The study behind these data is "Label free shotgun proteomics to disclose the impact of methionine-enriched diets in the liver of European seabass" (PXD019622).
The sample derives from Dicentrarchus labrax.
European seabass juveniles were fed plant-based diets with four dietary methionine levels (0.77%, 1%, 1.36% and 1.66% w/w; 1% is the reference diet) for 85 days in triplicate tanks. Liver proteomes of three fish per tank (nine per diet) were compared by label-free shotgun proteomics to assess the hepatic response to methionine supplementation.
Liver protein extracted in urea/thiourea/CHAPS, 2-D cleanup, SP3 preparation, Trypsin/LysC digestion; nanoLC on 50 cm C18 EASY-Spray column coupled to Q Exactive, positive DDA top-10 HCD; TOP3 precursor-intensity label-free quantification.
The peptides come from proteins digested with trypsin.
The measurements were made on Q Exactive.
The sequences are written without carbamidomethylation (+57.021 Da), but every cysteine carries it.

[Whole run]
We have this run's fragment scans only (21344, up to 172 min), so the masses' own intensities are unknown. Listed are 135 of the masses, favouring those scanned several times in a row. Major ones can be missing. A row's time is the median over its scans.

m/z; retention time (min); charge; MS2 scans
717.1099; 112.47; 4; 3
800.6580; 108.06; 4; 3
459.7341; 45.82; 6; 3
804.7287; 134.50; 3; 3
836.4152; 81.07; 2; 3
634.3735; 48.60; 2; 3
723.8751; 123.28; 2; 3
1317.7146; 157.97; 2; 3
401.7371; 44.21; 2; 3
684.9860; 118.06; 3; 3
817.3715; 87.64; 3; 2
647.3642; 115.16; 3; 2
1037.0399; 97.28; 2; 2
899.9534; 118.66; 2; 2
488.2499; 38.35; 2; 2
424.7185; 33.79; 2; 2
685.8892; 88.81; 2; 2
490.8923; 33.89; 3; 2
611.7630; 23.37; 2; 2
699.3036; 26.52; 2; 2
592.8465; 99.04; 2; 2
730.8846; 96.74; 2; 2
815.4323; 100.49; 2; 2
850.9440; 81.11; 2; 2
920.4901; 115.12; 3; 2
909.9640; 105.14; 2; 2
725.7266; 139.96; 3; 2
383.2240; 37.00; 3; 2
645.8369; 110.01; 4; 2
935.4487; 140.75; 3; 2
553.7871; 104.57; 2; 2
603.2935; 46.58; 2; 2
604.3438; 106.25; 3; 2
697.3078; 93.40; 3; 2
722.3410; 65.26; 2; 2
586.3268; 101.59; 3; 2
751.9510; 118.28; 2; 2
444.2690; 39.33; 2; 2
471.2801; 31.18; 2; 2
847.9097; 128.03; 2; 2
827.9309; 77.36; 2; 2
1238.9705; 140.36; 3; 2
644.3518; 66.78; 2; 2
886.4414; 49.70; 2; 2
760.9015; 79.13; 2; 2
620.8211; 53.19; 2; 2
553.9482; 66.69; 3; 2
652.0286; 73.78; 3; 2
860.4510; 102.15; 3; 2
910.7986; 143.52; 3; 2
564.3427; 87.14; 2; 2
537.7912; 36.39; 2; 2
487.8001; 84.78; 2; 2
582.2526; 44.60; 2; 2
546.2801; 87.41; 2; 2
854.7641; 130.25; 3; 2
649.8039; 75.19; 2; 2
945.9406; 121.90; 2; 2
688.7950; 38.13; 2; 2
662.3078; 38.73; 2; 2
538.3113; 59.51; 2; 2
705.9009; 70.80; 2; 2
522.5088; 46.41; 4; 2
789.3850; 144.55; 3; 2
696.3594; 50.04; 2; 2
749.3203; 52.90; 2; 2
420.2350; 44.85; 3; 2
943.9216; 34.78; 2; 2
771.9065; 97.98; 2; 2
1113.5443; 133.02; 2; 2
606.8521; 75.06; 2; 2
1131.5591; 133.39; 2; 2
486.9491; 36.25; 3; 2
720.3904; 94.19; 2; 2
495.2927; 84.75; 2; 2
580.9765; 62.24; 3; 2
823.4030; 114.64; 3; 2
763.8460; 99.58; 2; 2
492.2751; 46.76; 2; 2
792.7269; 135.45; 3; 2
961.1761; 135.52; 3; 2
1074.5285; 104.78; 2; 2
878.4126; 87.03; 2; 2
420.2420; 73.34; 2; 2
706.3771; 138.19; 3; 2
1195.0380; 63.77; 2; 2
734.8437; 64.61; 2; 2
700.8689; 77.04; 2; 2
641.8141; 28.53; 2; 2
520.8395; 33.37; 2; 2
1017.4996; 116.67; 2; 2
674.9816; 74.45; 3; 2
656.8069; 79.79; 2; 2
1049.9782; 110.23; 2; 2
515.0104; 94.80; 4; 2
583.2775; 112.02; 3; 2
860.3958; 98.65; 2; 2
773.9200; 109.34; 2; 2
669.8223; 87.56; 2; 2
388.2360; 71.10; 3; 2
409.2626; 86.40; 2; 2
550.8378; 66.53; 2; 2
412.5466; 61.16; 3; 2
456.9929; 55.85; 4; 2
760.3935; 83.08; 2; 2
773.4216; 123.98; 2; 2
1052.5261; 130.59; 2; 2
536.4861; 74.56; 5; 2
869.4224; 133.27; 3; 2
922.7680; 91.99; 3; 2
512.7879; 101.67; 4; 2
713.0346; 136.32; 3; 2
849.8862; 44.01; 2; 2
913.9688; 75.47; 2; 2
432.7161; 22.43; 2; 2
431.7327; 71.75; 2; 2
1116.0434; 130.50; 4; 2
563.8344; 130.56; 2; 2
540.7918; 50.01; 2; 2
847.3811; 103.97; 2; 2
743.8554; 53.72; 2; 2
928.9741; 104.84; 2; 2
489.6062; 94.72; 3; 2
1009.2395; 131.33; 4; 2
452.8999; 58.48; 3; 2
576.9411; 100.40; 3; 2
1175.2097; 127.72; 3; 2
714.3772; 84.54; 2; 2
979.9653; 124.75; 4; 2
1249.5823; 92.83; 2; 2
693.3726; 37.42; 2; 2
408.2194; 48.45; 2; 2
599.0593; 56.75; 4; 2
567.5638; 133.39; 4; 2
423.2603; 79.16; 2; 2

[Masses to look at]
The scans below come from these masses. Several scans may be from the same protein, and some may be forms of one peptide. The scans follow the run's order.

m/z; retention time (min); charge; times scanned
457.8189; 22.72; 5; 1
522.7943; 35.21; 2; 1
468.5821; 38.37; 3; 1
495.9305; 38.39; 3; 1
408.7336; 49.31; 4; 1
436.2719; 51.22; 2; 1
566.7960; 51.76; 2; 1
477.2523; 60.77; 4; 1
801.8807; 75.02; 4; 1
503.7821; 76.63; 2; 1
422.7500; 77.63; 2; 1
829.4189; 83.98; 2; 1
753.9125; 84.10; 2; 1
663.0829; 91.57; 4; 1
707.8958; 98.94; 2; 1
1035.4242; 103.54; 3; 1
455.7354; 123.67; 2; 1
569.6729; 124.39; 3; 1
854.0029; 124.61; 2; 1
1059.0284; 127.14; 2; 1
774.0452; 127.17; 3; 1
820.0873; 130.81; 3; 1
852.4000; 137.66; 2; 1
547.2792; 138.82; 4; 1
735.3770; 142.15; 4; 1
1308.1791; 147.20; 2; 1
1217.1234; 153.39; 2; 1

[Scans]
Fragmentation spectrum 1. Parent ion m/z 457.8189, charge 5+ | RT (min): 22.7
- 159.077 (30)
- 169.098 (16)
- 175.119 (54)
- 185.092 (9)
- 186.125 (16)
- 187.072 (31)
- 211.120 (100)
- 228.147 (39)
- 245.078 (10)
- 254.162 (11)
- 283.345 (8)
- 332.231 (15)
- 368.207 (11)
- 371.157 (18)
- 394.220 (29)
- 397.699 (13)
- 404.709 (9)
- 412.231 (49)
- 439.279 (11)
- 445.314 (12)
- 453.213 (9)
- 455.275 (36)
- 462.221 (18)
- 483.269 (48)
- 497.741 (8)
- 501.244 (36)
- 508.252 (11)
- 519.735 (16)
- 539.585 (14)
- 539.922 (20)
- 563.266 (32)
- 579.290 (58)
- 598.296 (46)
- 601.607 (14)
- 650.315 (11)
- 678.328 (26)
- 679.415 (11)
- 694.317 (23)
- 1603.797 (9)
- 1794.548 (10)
Proposed peptide: ARPSADADEGPPRRDDAFGER
Estimated confidence: almost certain
Identified fragments: 159.077 int(SA), 175.119 y1, 185.092 int(PS), 187.072 int(AD), 211.120 b2-17, 228.147 b2, 245.078 int(DE), 254.162 int(RP), 371.157 int(PSAD), 394.220 b4-18, 412.231 b4, 455.275 a5, 483.269 b5, 501.244 y13^3, 508.252 y4, 539.585 y14^3, 539.922 y14^3 13C, 563.266 y15^3, 579.290 y5, 598.296 b6, 601.607 y16^3, 678.328 y12-17^2, 694.317 y6

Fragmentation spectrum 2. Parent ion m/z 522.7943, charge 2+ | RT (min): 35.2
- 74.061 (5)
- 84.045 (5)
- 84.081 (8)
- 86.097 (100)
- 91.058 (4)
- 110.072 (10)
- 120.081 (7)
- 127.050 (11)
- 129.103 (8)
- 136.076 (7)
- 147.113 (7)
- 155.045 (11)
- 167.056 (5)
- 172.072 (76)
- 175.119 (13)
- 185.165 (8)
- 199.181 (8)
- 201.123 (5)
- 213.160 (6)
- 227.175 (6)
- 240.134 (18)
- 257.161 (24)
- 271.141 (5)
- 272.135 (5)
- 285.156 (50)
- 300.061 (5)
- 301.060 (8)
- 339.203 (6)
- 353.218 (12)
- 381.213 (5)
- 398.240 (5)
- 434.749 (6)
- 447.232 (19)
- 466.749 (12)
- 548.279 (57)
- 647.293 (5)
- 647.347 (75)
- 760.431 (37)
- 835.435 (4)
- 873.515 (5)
Proposed peptide: GNILVTGTNR
Estimated confidence: almost certain
Identified fragments: 74.061 immonium T, 86.097 immonium L/I, 155.045 b2-17, 172.072 b2, 175.119 y1, 185.165 int(LV-28), 199.181 int(IL-28), 201.123 int(VT), 213.160 int(LV), 227.175 int(IL), 257.161 a3, 272.135 y2-17, 285.156 b3, 381.213 b4-17, 398.240 b4, 447.232 y4, 548.279 y5, 647.347 y6, 760.431 y7, 873.515 y8

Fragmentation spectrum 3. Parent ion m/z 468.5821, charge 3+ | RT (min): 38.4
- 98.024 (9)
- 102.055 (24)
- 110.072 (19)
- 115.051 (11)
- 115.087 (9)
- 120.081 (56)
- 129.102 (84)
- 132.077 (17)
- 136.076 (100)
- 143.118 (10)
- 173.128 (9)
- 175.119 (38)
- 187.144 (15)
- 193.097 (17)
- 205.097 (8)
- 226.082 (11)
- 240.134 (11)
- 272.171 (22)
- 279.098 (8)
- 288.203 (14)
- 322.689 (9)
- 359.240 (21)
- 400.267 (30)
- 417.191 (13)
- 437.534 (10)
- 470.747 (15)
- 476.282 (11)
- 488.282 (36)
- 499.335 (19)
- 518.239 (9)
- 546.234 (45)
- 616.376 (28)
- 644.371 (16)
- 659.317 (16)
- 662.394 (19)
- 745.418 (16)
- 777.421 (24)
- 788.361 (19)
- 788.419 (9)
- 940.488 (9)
Proposed peptide: RMEELEKELAR
Estimated confidence: almost certain
Identified fragments: 102.055 immonium E, 175.119 y1, 359.240 y3, 417.191 b3, 488.282 y4, 518.239 a4, 546.234 b4, 616.376 y5, 659.317 b5, 745.418 y6, 788.361 b6

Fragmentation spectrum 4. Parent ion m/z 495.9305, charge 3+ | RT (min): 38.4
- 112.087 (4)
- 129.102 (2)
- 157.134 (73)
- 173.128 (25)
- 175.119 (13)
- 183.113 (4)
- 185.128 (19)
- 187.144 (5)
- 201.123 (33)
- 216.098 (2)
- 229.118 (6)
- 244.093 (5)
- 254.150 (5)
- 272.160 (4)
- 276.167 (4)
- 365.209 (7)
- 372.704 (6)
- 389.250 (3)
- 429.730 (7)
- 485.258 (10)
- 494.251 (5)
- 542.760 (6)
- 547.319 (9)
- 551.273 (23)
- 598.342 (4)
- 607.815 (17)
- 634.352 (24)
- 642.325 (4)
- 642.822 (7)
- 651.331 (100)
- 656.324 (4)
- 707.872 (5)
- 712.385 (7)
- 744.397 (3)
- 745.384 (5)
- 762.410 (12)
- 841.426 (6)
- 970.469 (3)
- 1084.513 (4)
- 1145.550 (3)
Proposed peptide: ALSLNEENLGNRR
Estimated confidence: almost certain
Identified fragments: 112.087 immonium R-17, 157.134 a2, 173.128 int(LS-28), 175.119 y1, 183.113 int(LS-18), 185.128 b2, 201.123 int(LS), 216.098 int(NE-28), 244.093 int(NE), 254.150 b3-18, 272.160 b3, 365.209 y6^2, 429.730 y7^2, 485.258 y4-17, 494.251 y8^2, 542.760 y9-17^2, 551.273 y9^2, 598.342 y5-17, 607.815 y10^2, 642.325 y11-18^2, 642.822 y11-17^2, 651.331 y11^2, 707.872 y12^2, 712.385 y6-17, 841.426 y7-17, 970.469 y8-17, 1084.513 y9-17

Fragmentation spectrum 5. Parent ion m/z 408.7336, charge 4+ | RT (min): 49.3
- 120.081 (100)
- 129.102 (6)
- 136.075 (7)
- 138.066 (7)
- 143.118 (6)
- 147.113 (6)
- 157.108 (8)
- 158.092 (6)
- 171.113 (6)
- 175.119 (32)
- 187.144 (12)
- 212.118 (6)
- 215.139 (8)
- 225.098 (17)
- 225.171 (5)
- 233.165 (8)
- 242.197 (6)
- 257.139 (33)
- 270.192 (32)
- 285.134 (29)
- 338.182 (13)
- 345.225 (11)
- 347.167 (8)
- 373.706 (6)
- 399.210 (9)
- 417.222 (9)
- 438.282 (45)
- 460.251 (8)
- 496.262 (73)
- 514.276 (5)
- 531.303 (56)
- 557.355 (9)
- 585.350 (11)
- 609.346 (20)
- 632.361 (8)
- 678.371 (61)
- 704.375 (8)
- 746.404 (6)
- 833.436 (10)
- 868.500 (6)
Proposed peptide: RLPAFTLSHLPSHR
Estimated confidence: almost certain
Identified fragments: 120.081 immonium F, 157.108 y1-18, 158.092 y1-17, 175.119 y1, 187.144 int(TL-28), 215.139 int(TL), 225.098 int(SH), 242.197 a2, 270.192 b2, 338.182 int(LSH), 373.706 y6^2, 399.210 y3, 417.222 y7^2, 438.282 b4, 496.262 y4, 557.355 a5, 585.350 b5, 609.346 y5, 746.404 y6, 833.436 y7, 868.500 b8-18

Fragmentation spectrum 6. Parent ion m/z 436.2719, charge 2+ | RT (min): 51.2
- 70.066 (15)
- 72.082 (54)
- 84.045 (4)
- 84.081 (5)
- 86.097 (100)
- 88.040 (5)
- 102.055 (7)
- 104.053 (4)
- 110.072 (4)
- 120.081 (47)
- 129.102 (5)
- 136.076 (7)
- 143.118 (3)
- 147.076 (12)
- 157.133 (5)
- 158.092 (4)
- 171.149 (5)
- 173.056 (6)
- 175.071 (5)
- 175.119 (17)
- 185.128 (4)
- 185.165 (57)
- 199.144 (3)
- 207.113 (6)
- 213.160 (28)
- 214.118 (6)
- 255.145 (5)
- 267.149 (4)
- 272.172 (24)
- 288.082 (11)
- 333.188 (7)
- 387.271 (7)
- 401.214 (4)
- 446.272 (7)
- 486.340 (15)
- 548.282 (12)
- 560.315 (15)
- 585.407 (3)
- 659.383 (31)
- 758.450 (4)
Proposed peptide: IVVNLTGR
Estimated confidence: almost certain
Identified fragments: 72.082 immonium V, 86.097 immonium L/I, 158.092 y1-17, 171.149 int(VV-28), 175.119 y1, 185.165 a2, 199.144 int(VV), 213.160 b2, 214.118 int(VN), 333.188 y3, 446.272 y4, 560.315 y5, 659.383 y6, 758.450 y7

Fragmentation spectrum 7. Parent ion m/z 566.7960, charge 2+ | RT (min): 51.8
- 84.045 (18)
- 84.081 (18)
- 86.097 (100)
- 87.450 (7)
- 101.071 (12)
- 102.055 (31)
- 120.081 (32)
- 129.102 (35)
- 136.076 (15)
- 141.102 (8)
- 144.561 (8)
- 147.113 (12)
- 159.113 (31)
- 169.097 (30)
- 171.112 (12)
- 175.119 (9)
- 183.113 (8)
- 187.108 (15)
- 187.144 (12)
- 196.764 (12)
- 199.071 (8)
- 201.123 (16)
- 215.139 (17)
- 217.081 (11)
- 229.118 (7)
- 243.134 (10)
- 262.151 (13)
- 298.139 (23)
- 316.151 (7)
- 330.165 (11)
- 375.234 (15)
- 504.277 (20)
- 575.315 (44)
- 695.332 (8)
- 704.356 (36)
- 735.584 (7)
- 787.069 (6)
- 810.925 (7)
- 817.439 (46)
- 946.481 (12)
Proposed peptide: VSELEAEISR
Estimated confidence: almost certain
Identified fragments: 84.045 immonium E-18, 86.097 immonium L/I, 102.055 immonium E, 159.113 a2, 169.097 b2-18, 175.119 y1, 183.113 int(IS-18), 187.108 b2, 199.071 int(SE-18), 201.123 int(IS), 215.139 int(EL-28), 217.081 int(SE), 243.134 int(EL), 262.151 y2, 298.139 b3-18, 316.151 b3, 330.165 int(SEL), 375.234 y3, 504.277 y4, 575.315 y5, 704.356 y6, 817.439 y7, 946.481 y8

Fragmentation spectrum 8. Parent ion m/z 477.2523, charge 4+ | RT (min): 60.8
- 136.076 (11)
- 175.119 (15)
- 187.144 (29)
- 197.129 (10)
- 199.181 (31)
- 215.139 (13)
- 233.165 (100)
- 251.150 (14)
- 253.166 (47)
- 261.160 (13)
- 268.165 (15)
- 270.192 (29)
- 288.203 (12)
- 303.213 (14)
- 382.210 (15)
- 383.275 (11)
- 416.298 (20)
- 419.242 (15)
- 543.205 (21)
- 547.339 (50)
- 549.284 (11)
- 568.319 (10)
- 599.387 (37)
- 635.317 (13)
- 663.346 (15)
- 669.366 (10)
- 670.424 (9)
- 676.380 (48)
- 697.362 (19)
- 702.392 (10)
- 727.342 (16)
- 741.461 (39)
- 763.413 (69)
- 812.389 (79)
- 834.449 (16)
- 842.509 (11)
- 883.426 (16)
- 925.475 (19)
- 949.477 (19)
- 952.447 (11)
Proposed peptide: FILRPGGSEDASEMLRK
Estimated confidence: almost certain
Identified fragments: 233.165 a2, 261.160 b2, 303.213 y2, 382.210 y6^2, 383.275 int(ILR), 416.298 y3, 543.205 int(PGGSED), 547.339 y4, 549.284 y15^3, 676.380 y5, 763.413 y6, 834.449 y7, 949.477 y8

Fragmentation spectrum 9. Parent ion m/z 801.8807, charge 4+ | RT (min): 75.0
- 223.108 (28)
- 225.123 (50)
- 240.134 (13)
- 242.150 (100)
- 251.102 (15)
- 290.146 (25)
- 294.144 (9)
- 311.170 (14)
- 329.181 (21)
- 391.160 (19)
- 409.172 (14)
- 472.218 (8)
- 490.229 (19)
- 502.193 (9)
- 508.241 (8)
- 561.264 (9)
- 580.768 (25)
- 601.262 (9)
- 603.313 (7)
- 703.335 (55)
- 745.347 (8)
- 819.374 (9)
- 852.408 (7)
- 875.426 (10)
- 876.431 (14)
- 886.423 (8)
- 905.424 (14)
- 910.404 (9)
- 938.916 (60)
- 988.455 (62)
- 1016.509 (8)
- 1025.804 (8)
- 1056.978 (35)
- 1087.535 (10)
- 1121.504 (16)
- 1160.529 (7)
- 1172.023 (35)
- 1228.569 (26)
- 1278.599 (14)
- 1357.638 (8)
Proposed peptide: LQSYGTVLTEHVGSNELTDRGEDAAAAEDR
Estimated confidence: almost certain
Identified fragments: 223.108 int(SY-28), 225.123 b2-17, 242.150 b2, 251.102 int(SY), 290.146 y2, 311.170 b3-18, 329.181 b3, 409.172 int(SYGT), 472.218 y4-18, 490.229 y4, 561.264 y5, 580.768 y11^2, 703.335 y7, 745.347 y14^2, 819.374 y23^3, 852.408 y24^3, 910.404 y17^2, 938.916 y18^2, 988.455 y19^2, 1056.978 y20^2, 1121.504 y21^2, 1160.529 y11, 1172.023 y22^2, 1228.569 y23^2, 1278.599 b24-17^2

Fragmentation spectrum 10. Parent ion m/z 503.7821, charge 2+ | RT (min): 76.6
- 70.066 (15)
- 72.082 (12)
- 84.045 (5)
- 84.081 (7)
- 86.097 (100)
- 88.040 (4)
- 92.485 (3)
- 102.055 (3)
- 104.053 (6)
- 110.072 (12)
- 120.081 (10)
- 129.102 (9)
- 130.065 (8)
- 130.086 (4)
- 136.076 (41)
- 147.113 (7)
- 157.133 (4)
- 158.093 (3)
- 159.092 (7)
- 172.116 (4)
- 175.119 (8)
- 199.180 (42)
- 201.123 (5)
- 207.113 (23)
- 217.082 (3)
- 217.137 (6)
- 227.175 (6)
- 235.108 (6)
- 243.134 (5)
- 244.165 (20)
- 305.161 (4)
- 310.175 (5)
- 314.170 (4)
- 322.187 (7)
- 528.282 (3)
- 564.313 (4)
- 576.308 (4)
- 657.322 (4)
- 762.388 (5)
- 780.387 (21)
Proposed peptide: LISEIEFR
Estimated confidence: highly likely
Identified fragments: 84.045 immonium E-18, 86.097 immonium L/I, 102.055 immonium E, 120.081 immonium F, 158.093 y1-17, 175.119 y1, 199.180 a2, 201.123 int(IS), 217.082 int(SE), 227.175 b2, 243.134 int(EI), 305.161 y2-17, 322.187 y2, 564.313 y4, 780.387 y6

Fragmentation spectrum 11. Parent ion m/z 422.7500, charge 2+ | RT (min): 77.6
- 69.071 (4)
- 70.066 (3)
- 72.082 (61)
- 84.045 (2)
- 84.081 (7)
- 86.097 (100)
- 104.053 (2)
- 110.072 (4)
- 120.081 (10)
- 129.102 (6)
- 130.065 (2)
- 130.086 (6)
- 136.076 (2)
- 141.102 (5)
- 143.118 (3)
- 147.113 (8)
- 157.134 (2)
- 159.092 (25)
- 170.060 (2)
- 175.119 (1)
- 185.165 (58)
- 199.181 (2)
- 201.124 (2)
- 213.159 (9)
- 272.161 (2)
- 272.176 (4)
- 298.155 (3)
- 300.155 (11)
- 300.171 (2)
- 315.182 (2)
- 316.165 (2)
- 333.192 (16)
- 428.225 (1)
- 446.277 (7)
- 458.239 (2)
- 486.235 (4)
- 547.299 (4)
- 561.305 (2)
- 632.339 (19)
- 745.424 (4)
Proposed peptide: VIADLWK
Estimated confidence: almost certain
Identified fragments: 72.082 immonium V, 84.081 immonium K-17, 86.097 immonium L/I, 129.102 y1-18, 130.086 y1-17, 147.113 y1, 159.092 immonium W, 185.165 a2, 213.159 b2, 272.176 int(LW-28), 300.155 int(IAD), 300.171 int(LW), 315.182 y2-18, 316.165 y2-17, 333.192 y2, 446.277 y3, 486.235 int(ADLW), 561.305 y4, 632.339 y5, 745.424 y6

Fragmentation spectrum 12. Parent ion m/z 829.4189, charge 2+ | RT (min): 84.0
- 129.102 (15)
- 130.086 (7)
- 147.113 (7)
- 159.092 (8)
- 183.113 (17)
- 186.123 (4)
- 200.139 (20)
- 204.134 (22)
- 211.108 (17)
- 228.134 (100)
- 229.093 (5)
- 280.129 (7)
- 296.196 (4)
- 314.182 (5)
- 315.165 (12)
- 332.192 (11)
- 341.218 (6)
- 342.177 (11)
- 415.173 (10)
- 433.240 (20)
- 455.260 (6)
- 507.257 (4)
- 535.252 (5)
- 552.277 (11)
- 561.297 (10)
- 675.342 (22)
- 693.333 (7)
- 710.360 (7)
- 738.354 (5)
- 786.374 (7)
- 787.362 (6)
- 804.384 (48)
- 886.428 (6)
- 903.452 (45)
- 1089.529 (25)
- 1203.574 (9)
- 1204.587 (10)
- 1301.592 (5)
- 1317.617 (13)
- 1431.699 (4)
Proposed peptide: LNINNWVENQTQGK
Estimated confidence: almost certain
Identified fragments: 129.102 y1-18, 130.086 y1-17, 147.113 y1, 159.092 immonium W, 186.123 y2-18, 200.139 a2, 204.134 y2, 211.108 b2-17, 228.134 b2, 229.093 int(NN), 314.182 y3-18, 315.165 y3-17, 332.192 y3, 341.218 b3, 342.177 int(NIN), 415.173 int(NNW), 433.240 y4, 455.260 b4, 552.277 b5-17, 561.297 y5, 675.342 y6, 738.354 b6-17, 786.374 y7-18, 787.362 y7-17, 804.384 y7, 886.428 y8-17, 903.452 y8, 1089.529 y9, 1203.574 y10, 1204.587 y10 13C, 1317.617 y11

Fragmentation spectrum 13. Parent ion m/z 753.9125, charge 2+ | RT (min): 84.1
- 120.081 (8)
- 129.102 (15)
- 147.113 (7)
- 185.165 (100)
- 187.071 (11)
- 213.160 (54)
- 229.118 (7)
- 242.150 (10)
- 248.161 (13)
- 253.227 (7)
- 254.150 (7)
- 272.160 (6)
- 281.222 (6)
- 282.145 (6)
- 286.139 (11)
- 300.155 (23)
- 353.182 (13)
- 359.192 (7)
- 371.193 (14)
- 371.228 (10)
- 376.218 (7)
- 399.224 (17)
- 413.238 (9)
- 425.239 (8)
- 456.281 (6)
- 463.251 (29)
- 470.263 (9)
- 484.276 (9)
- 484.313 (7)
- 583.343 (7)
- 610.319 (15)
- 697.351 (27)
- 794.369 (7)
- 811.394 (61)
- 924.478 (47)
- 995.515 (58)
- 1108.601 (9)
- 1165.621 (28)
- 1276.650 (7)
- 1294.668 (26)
Proposed peptide: IVEGLAINSFSQTK
Estimated confidence: almost certain
Identified fragments: 120.081 immonium F, 129.102 y1-18, 147.113 y1, 185.165 a2, 187.071 int(EG), 213.160 b2, 229.118 int(VE), 242.150 int(GLA), 248.161 y2, 282.145 int(EGL-18), 286.139 int(VEG), 300.155 int(EGL), 359.192 y3-17, 371.193 int(EGLA), 371.228 a4, 376.218 y3, 399.224 b4, 463.251 y4, 583.343 b6, 610.319 y5, 697.351 y6, 794.369 y7-17, 811.394 y7, 924.478 y8, 995.515 y9, 1108.601 y10, 1165.621 y11, 1276.650 y12-18, 1294.668 y12

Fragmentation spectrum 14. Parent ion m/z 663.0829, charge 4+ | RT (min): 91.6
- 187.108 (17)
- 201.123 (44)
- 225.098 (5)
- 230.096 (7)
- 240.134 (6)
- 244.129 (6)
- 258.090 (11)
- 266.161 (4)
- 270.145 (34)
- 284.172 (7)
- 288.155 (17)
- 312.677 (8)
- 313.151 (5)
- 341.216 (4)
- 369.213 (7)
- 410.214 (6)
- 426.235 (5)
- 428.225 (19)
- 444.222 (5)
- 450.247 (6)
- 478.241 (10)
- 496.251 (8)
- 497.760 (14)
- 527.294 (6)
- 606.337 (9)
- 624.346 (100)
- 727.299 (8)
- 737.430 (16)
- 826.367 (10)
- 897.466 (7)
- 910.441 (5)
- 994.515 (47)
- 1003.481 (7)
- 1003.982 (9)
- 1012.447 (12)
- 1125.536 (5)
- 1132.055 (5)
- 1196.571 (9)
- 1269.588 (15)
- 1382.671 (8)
Proposed peptide: SLSVGSLWVNSHSVSDPCLPVSGHK
Estimated confidence: almost certain
Identified fragments: 187.108 int(SV), 201.123 b2, 225.098 int(SH), 230.096 int(PC-28), 244.129 int(SVG), 258.090 int(PC), 266.161 y2-18, 270.145 b3-18, 284.172 y2, 288.155 b3, 312.677 y6^2, 410.214 y4-18, 426.235 b5-18, 428.225 y4, 444.222 int(GSLW), 478.241 int(PVSGH), 497.760 y9^2, 527.294 y5, 606.337 y6-18, 624.346 y6, 737.430 y7, 897.466 y8, 910.441 y17^2, 994.515 y9, 1003.481 y18^2, 1003.982 y18^2 13C, 1132.055 y21^2, 1196.571 y11, 1382.671 y13

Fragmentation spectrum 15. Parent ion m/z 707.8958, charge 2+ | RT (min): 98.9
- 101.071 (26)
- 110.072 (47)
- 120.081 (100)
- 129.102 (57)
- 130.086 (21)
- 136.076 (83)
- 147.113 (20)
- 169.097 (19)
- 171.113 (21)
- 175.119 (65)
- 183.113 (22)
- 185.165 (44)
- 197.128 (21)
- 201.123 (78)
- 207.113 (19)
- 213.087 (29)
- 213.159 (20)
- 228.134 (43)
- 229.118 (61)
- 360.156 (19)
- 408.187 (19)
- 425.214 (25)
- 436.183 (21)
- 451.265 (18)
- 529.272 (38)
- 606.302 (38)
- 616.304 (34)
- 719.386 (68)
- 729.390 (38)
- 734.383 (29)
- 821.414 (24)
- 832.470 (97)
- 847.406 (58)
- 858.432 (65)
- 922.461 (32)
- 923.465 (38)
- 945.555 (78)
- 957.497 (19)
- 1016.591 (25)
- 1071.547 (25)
Proposed peptide: LGNNALLLNSVMR
Estimated confidence: almost certain
Identified fragments: 171.113 b2, 175.119 y1, 606.302 y5, 719.386 y6, 832.470 y7, 945.555 y8, 1016.591 y9
Likely interfering peptide: DLLNVELSPGAER/2 at m/z 706.87, with 229.118 b2, 529.272 y5, 616.304 y6, 729.390 y7, 858.432 y8, 957.497 y9, 1071.547 y10

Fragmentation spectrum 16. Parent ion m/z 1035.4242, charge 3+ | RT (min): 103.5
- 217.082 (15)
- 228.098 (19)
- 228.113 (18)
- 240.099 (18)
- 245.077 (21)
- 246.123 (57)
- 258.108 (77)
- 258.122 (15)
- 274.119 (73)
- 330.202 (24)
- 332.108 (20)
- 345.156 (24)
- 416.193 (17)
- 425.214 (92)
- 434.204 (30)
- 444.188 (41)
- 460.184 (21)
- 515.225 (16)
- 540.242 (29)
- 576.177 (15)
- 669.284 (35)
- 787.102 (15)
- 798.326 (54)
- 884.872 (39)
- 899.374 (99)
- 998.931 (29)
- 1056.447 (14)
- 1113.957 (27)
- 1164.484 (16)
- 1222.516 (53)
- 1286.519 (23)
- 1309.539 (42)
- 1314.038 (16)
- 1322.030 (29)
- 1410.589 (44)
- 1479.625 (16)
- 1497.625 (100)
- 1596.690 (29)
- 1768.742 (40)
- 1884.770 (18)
Proposed peptide: STSWADETDDLDGDVSTSWHTEEDSYR
Estimated confidence: almost certain
Identified fragments: 217.082 int(TD), 245.077 int(DE), 246.123 int(SW-28), 258.108 b3-18, 258.122 int(WA), 274.119 int(SW), 332.108 int(TDD), 345.156 int(SWA), 425.214 y3, 444.188 b4-18, 460.184 int(SWAD), 515.225 b5-18, 540.242 y4, 669.284 y5, 798.326 y6, 884.872 y15^2, 899.374 y7, 998.931 y17^2, 1056.447 y18^2, 1113.957 y19^2, 1164.484 y20^2, 1222.516 y9, 1286.519 y22^2, 1309.539 y10, 1322.030 y23^2, 1410.589 y11, 1479.625 y12-18, 1497.625 y12, 1596.690 y13, 1768.742 y15

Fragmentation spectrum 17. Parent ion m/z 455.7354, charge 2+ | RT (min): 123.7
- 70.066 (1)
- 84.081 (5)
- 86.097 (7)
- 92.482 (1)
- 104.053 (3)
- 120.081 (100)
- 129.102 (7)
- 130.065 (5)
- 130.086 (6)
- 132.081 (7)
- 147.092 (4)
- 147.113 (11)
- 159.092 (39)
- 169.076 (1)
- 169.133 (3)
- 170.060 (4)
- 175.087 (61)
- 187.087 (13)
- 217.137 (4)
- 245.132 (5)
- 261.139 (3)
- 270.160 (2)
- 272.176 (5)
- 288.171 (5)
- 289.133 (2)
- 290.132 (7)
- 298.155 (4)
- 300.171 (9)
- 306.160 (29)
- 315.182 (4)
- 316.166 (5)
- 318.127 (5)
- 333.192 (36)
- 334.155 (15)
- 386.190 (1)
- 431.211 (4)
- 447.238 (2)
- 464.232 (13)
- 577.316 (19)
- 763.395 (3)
Proposed peptide: KGFMWNK
Estimated confidence: more likely than not
Identified fragments: 84.081 immonium K-17, 104.053 immonium M, 120.081 immonium F, 129.102 y1-18, 130.086 y1-17, 147.113 y1, 159.092 immonium W, 290.132 int(MW-28), 315.182 b3-18, 316.166 b3-17, 318.127 int(MW), 333.192 b3, 447.238 y3, 464.232 b4

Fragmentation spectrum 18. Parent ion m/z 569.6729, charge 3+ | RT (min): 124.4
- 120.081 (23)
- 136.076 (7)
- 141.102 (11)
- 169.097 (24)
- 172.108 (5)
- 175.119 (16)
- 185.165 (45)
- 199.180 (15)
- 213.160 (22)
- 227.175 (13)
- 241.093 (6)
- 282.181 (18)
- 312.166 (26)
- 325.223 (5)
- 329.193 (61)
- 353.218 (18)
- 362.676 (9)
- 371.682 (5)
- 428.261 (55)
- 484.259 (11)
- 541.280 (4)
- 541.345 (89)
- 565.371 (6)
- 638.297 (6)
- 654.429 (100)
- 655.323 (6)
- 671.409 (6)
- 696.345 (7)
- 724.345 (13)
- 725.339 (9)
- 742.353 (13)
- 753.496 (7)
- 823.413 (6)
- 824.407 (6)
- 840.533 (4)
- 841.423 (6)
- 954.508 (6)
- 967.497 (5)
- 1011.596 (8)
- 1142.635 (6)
Proposed peptide: VLPALAMGNSVIIVPGR
Estimated confidence: almost certain
Identified fragments: 141.102 int(PA-28), 169.097 int(PA), 175.119 y1, 185.165 a2, 199.180 int(II-28), 213.160 b2, 227.175 int(II), 282.181 int(LPA), 312.166 y3-17, 329.193 y3, 353.218 int(PALA), 428.261 y4, 484.259 int(PALAM), 541.280 int(PALAMG), 541.345 y5, 565.371 b6, 654.429 y6, 753.496 y7, 840.533 y8, 954.508 b10, 1011.596 y10, 1142.635 y11

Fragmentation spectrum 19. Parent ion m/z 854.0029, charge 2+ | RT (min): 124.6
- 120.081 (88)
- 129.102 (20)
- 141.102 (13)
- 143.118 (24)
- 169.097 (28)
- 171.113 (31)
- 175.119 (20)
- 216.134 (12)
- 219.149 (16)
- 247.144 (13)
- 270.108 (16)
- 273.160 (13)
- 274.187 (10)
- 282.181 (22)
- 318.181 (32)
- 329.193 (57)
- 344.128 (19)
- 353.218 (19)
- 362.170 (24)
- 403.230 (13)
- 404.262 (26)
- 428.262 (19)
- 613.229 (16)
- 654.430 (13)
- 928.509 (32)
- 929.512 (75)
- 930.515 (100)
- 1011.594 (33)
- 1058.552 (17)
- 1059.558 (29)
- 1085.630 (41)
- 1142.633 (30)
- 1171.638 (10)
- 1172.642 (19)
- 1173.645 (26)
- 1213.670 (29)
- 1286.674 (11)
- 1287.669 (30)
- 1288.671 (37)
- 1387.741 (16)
Same neutral mass as scan 18, in a different charge state and at about the same time. The peaks in common include that scan's y1, y3, y4, y6, y10 and y11.
Proposed peptide: VLPALAMGNSVIIVPGR
Estimated confidence: highly likely
Identified fragments: 175.119 y1, 329.193 y3, 428.262 y4, 654.430 y6, 1011.594 y10, 1142.633 y11, 1213.670 y12

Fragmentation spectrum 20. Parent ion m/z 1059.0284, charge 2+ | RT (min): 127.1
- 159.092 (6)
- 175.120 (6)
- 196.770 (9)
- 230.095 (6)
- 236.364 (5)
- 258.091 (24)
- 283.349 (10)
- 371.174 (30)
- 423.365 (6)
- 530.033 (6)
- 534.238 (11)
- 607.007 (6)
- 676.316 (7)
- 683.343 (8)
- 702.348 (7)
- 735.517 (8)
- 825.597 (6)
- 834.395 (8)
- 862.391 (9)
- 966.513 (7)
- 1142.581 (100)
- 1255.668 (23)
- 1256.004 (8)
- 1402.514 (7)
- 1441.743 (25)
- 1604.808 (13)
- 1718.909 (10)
Proposed peptide: AAPCIYWLPLTEEQAAQR
Estimated confidence: highly likely
Identified fragments: 159.092 immonium W, 175.120 y1, 230.095 int(PC-28), 258.091 int(PC), 371.174 int(PCI), 534.238 int(PCIY), 676.316 b6, 702.348 y6, 834.395 a7, 862.391 b7, 1142.581 y10, 1255.668 y11, 1441.743 y12, 1604.808 y13

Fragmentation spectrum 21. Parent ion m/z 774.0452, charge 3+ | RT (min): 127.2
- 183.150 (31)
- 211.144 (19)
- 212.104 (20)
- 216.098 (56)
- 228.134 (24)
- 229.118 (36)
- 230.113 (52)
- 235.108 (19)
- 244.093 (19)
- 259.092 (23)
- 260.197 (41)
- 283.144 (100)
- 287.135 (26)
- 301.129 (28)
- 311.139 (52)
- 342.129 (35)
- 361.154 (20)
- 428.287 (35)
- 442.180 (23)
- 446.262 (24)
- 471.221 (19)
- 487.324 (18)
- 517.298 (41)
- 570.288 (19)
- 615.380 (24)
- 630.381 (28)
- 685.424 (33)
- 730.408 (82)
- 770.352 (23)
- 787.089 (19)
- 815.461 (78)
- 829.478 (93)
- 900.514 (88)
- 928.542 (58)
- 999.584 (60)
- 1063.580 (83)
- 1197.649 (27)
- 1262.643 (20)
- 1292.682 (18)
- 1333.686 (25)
Proposed peptide: YFMTQVEETQYAVDQNLLK
Estimated confidence: almost certain
Identified fragments: 212.104 int(TQ-18), 216.098 int(DQ-28), 228.134 int(QV), 229.118 int(VE), 230.113 int(TQ), 235.108 int(YA), 244.093 int(DQ), 259.092 int(EE), 260.197 y2, 283.144 a2, 311.139 b2, 361.154 int(MTQ), 442.180 b3, 471.221 int(DQNL), 487.324 y4, 615.380 y5, 730.408 y6, 770.352 b6, 829.478 y7, 900.514 y8, 1063.580 y9, 1292.682 y11

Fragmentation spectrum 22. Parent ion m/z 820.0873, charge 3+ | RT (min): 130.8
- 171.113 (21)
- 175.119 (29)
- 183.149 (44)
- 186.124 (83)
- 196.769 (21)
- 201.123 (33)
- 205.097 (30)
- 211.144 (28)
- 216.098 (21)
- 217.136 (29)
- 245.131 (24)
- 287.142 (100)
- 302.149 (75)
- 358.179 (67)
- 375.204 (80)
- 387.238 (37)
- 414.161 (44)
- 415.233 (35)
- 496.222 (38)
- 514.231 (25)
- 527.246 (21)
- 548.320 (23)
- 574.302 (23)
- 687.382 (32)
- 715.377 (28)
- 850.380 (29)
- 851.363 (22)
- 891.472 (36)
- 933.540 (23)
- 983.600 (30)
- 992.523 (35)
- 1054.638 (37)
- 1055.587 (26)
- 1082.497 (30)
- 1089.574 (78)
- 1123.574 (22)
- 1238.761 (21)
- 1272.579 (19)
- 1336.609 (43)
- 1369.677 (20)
Proposed peptide: NVPGFLPSNDLSQPTGFLAQPMK
Estimated confidence: highly likely
Identified fragments: 186.124 a2, 302.149 int(PGF), 358.179 y3-17, 375.204 y3, 414.161 int(PSND), 415.233 int(PGFL), 527.246 int(PSNDL), 574.302 y5, 687.382 y6, 891.472 y8, 992.523 y9, 1089.574 y10, 1369.677 b13

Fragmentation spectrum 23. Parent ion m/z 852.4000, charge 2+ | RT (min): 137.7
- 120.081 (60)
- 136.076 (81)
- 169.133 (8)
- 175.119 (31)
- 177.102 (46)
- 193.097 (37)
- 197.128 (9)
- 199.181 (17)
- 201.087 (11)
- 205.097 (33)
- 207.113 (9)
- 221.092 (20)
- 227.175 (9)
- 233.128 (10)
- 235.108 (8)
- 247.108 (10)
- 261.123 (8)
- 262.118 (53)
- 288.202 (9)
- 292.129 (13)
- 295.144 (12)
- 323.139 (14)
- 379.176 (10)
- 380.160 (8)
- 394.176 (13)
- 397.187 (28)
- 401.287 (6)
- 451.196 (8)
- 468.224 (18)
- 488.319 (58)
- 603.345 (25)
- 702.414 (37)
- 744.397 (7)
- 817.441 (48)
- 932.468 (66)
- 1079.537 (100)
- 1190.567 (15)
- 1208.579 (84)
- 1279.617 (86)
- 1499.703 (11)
Proposed peptide: GFGYAEFDDVDSLLR
Estimated confidence: almost certain
Identified fragments: 120.081 immonium F, 136.076 immonium Y, 175.119 y1, 177.102 a2, 193.097 int(GY-28), 199.181 int(LL-28), 201.087 int(AE), 205.097 b2, 207.113 int(YA-28), 221.092 int(GY), 227.175 int(LL), 235.108 int(YA), 262.118 b3, 288.202 y2, 292.129 int(GYA), 401.287 y3, 488.319 y4, 603.345 y5, 702.414 y6, 817.441 y7, 932.468 y8, 1079.537 y9, 1190.567 y10-18, 1208.579 y10, 1279.617 y11, 1499.703 y13

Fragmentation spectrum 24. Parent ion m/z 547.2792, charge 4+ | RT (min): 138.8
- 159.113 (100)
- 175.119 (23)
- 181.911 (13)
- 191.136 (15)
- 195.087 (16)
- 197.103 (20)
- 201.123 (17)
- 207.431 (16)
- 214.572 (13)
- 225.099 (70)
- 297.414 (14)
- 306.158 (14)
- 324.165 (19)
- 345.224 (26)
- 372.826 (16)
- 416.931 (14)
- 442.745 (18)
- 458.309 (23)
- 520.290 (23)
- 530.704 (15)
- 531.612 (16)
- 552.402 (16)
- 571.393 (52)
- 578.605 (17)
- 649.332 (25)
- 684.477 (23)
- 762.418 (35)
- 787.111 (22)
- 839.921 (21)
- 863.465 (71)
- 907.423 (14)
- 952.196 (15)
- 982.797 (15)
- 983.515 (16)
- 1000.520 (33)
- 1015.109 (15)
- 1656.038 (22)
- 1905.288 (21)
Proposed peptide: SVSHVTEADLFHTIETLMR
Estimated confidence: highly likely
Identified fragments: 159.113 a2, 175.119 y1, 306.158 y2, 324.165 int(VSH), 520.290 y4, 649.332 y5, 762.418 y6, 863.465 y7, 1000.520 y8

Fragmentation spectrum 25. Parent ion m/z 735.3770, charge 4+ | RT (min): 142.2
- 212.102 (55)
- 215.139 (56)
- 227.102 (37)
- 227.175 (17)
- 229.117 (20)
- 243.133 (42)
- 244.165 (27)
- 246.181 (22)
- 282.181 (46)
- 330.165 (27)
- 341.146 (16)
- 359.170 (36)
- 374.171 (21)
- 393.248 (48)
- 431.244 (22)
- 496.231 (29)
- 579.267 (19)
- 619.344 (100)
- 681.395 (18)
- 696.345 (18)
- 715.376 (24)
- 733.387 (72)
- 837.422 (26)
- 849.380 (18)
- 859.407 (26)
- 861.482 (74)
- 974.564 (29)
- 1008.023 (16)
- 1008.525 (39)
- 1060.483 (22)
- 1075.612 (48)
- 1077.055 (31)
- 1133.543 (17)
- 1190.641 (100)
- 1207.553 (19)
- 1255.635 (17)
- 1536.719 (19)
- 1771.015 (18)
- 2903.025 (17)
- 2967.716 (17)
Proposed peptide: VSIEPNFHSLYSNFLDTLKNPEFVK
Estimated confidence: highly likely
Identified fragments: 212.102 int(PN), 215.139 int(TL), 227.102 int(EP), 229.117 int(LD), 243.133 int(IE), 246.181 y2, 282.181 b3-18, 330.165 int(SIE), 341.146 int(EPN), 359.170 int(PNF), 374.171 int(PEF), 393.248 y3, 431.244 y7^2, 496.231 int(PNFH), 619.344 y5, 696.345 int(PNFHSL), 715.376 y6-18, 733.387 y6, 837.422 y21^3, 861.482 y7, 974.564 y8, 1008.023 y17^2, 1075.612 y9, 1190.641 y10, 1255.635 y21^2

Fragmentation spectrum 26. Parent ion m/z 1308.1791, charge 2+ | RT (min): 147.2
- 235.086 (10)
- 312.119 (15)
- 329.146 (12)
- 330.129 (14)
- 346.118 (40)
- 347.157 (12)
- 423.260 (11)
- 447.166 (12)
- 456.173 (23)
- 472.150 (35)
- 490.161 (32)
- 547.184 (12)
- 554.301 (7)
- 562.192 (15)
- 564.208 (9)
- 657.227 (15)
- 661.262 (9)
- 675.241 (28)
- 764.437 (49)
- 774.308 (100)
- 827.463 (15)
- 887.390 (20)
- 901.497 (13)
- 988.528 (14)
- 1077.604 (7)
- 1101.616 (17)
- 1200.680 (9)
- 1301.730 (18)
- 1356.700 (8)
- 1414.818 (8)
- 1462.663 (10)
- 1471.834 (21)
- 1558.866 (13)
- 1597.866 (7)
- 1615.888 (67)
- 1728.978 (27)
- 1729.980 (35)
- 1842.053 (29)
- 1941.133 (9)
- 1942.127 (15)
Proposed peptide: [Acetyl]-ADTCGQVLLGSGLTVLSHPLMYIK
Estimated confidence: almost certain
Identified fragments: 312.119 b3-18, 330.129 b3, 346.118 int(CGQ), 423.260 y3, 447.166 int(TCGQ), 472.150 b4-18, 490.161 b4, 547.184 b5, 554.301 y4, 657.227 b6-18, 675.241 b6, 764.437 y6, 774.308 b7, 887.390 b8, 901.497 y7, 988.528 y8, 1101.616 y9, 1200.680 y10, 1301.730 y11, 1414.818 y12, 1471.834 y13, 1558.866 y14, 1597.866 y15-18, 1615.888 y15, 1728.978 y16, 1729.980 y16 13C, 1842.053 y17, 1941.133 y18, 1942.127 y18 13C

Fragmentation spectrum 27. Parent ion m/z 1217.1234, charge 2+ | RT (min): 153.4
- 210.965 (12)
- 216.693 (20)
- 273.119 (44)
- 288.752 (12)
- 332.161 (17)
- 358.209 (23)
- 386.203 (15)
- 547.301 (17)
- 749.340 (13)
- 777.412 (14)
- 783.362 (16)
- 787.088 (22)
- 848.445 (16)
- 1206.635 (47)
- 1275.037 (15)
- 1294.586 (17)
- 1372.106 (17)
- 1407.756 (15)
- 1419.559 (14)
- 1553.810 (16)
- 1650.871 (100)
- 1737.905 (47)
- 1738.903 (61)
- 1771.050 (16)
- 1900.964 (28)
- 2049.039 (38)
Proposed peptide: TGNIFYSPFSISSALAMVMLGAR
Estimated confidence: highly likely
Identified fragments: 273.119 b3, 332.161 int(SPF), 358.209 a4, 386.203 b4, 547.301 y5, 777.412 y7, 783.362 b7, 848.445 y8, 1206.635 y12, 1553.810 y15, 1650.871 y16, 1737.905 y17, 1738.903 y17 13C, 1900.964 y18

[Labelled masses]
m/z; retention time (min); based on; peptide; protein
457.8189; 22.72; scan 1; ARPSADADEGPPRRDDAFGER; EIF4BB
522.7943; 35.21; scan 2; GNILVTGTNR; C-factor (A0A8P4FXY7)
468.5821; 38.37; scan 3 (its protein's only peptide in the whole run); RMEELEKELAR; pawr (rests on one peptide)
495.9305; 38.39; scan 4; ALSLNEENLGNRR; EIF4BB
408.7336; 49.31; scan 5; RLPAFTLSHLPSHR; ncln
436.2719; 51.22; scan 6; IVVNLTGR; Small ribosomal subunit protein uS8 (A0A8C4HZ83)
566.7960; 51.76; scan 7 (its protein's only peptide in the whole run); VSELEAEISR; MIA SH3 domain ER export factor 2 (A0A8C4I9X4) (rests on one peptide)
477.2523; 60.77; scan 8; FILRPGGSEDASEMLRK; thop1
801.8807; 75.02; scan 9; LQSYGTVLTEHVGSNELTDRGEDAAAAEDR; DNPH1
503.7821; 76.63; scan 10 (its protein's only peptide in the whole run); LISEIEFR; palld (rests on one peptide)
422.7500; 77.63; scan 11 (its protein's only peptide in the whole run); VIADLWK; npm1a (rests on one peptide)
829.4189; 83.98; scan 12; LNINNWVENQTQGK; ILEU
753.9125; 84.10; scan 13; IVEGLAINSFSQTK; Malate dehydrogenase (A0A8P4KH78)
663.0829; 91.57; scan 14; SLSVGSLWVNSHSVSDPCLPVSGHK; aldh16a1
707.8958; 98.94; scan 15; LGNNALLLNSVMR; vps35l
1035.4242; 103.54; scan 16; STSWADETDDLDGDVSTSWHTEEDSYR; EIF4BB
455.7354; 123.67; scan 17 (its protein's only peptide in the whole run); KGFMWNK (uncertain); Uncharacterized protein (A0A8C4EPV0), if the peptide is right (rests on one peptide)
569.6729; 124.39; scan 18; VLPALAMGNSVIIVPGR; aldh16a1
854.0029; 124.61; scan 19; VLPALAMGNSVIIVPGR; aldh16a1
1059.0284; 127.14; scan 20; AAPCIYWLPLTEEQAAQR; acin1b
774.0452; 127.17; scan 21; YFMTQVEETQYAVDQNLLK; thop1
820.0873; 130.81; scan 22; NVPGFLPSNDLSQPTGFLAQPMK; CCR4-NOT transcription complex subunit 1 (A0A8C4HJV9)
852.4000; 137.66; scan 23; GFGYAEFDDVDSLLR; EIF4BB
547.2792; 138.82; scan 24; SVSHVTEADLFHTIETLMR; CCR4-NOT transcription complex subunit 1 (A0A8C4HJV9)
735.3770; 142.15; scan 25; VSIEPNFHSLYSNFLDTLKNPEFVK; CCR4-NOT transcription complex subunit 1 (A0A8C4HJV9)
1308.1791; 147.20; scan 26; [Acetyl]-ADTCGQVLLGSGLTVLSHPLMYIK; mtch2
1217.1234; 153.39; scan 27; TGNIFYSPFSISSALAMVMLGAR; ILEU

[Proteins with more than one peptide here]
- Scans 1, 4, 16 and 23: 4 peptides of Eukaryotic translation initiation factor 4B (EIF4BB, E6ZFG9). These scans cover residues 51-77, 151-178 and 219-239 of its 637 residues.
- Scans 8 and 21: 2 peptides of Thimet oligopeptidase (thop1, A0A8C4EC02). These scans cover residues 371-389 and 676-692 of its 721 residues.
- Scans 12 and 27: 2 peptides of Leukocyte elastase inhibitor (ILEU, E6ZI89). These scans cover residues 28-50 and 134-147 of its 384 residues.
- Scans 14, 18 and 19: 2 peptides of Aldehyde dehydrogenase 16 family, member A1 (aldh16a1, A0A8C4HNL2). These scans cover residues 178-194 and 431-455 of its 794 residues.
- Scans 22, 24 and 25: 3 peptides of CCR4-NOT transcription complex subunit 1 (A0A8C4HJV9). These scans cover residues 1135-1159, 1592-1614 and 1790-1808 of its 2391 residues.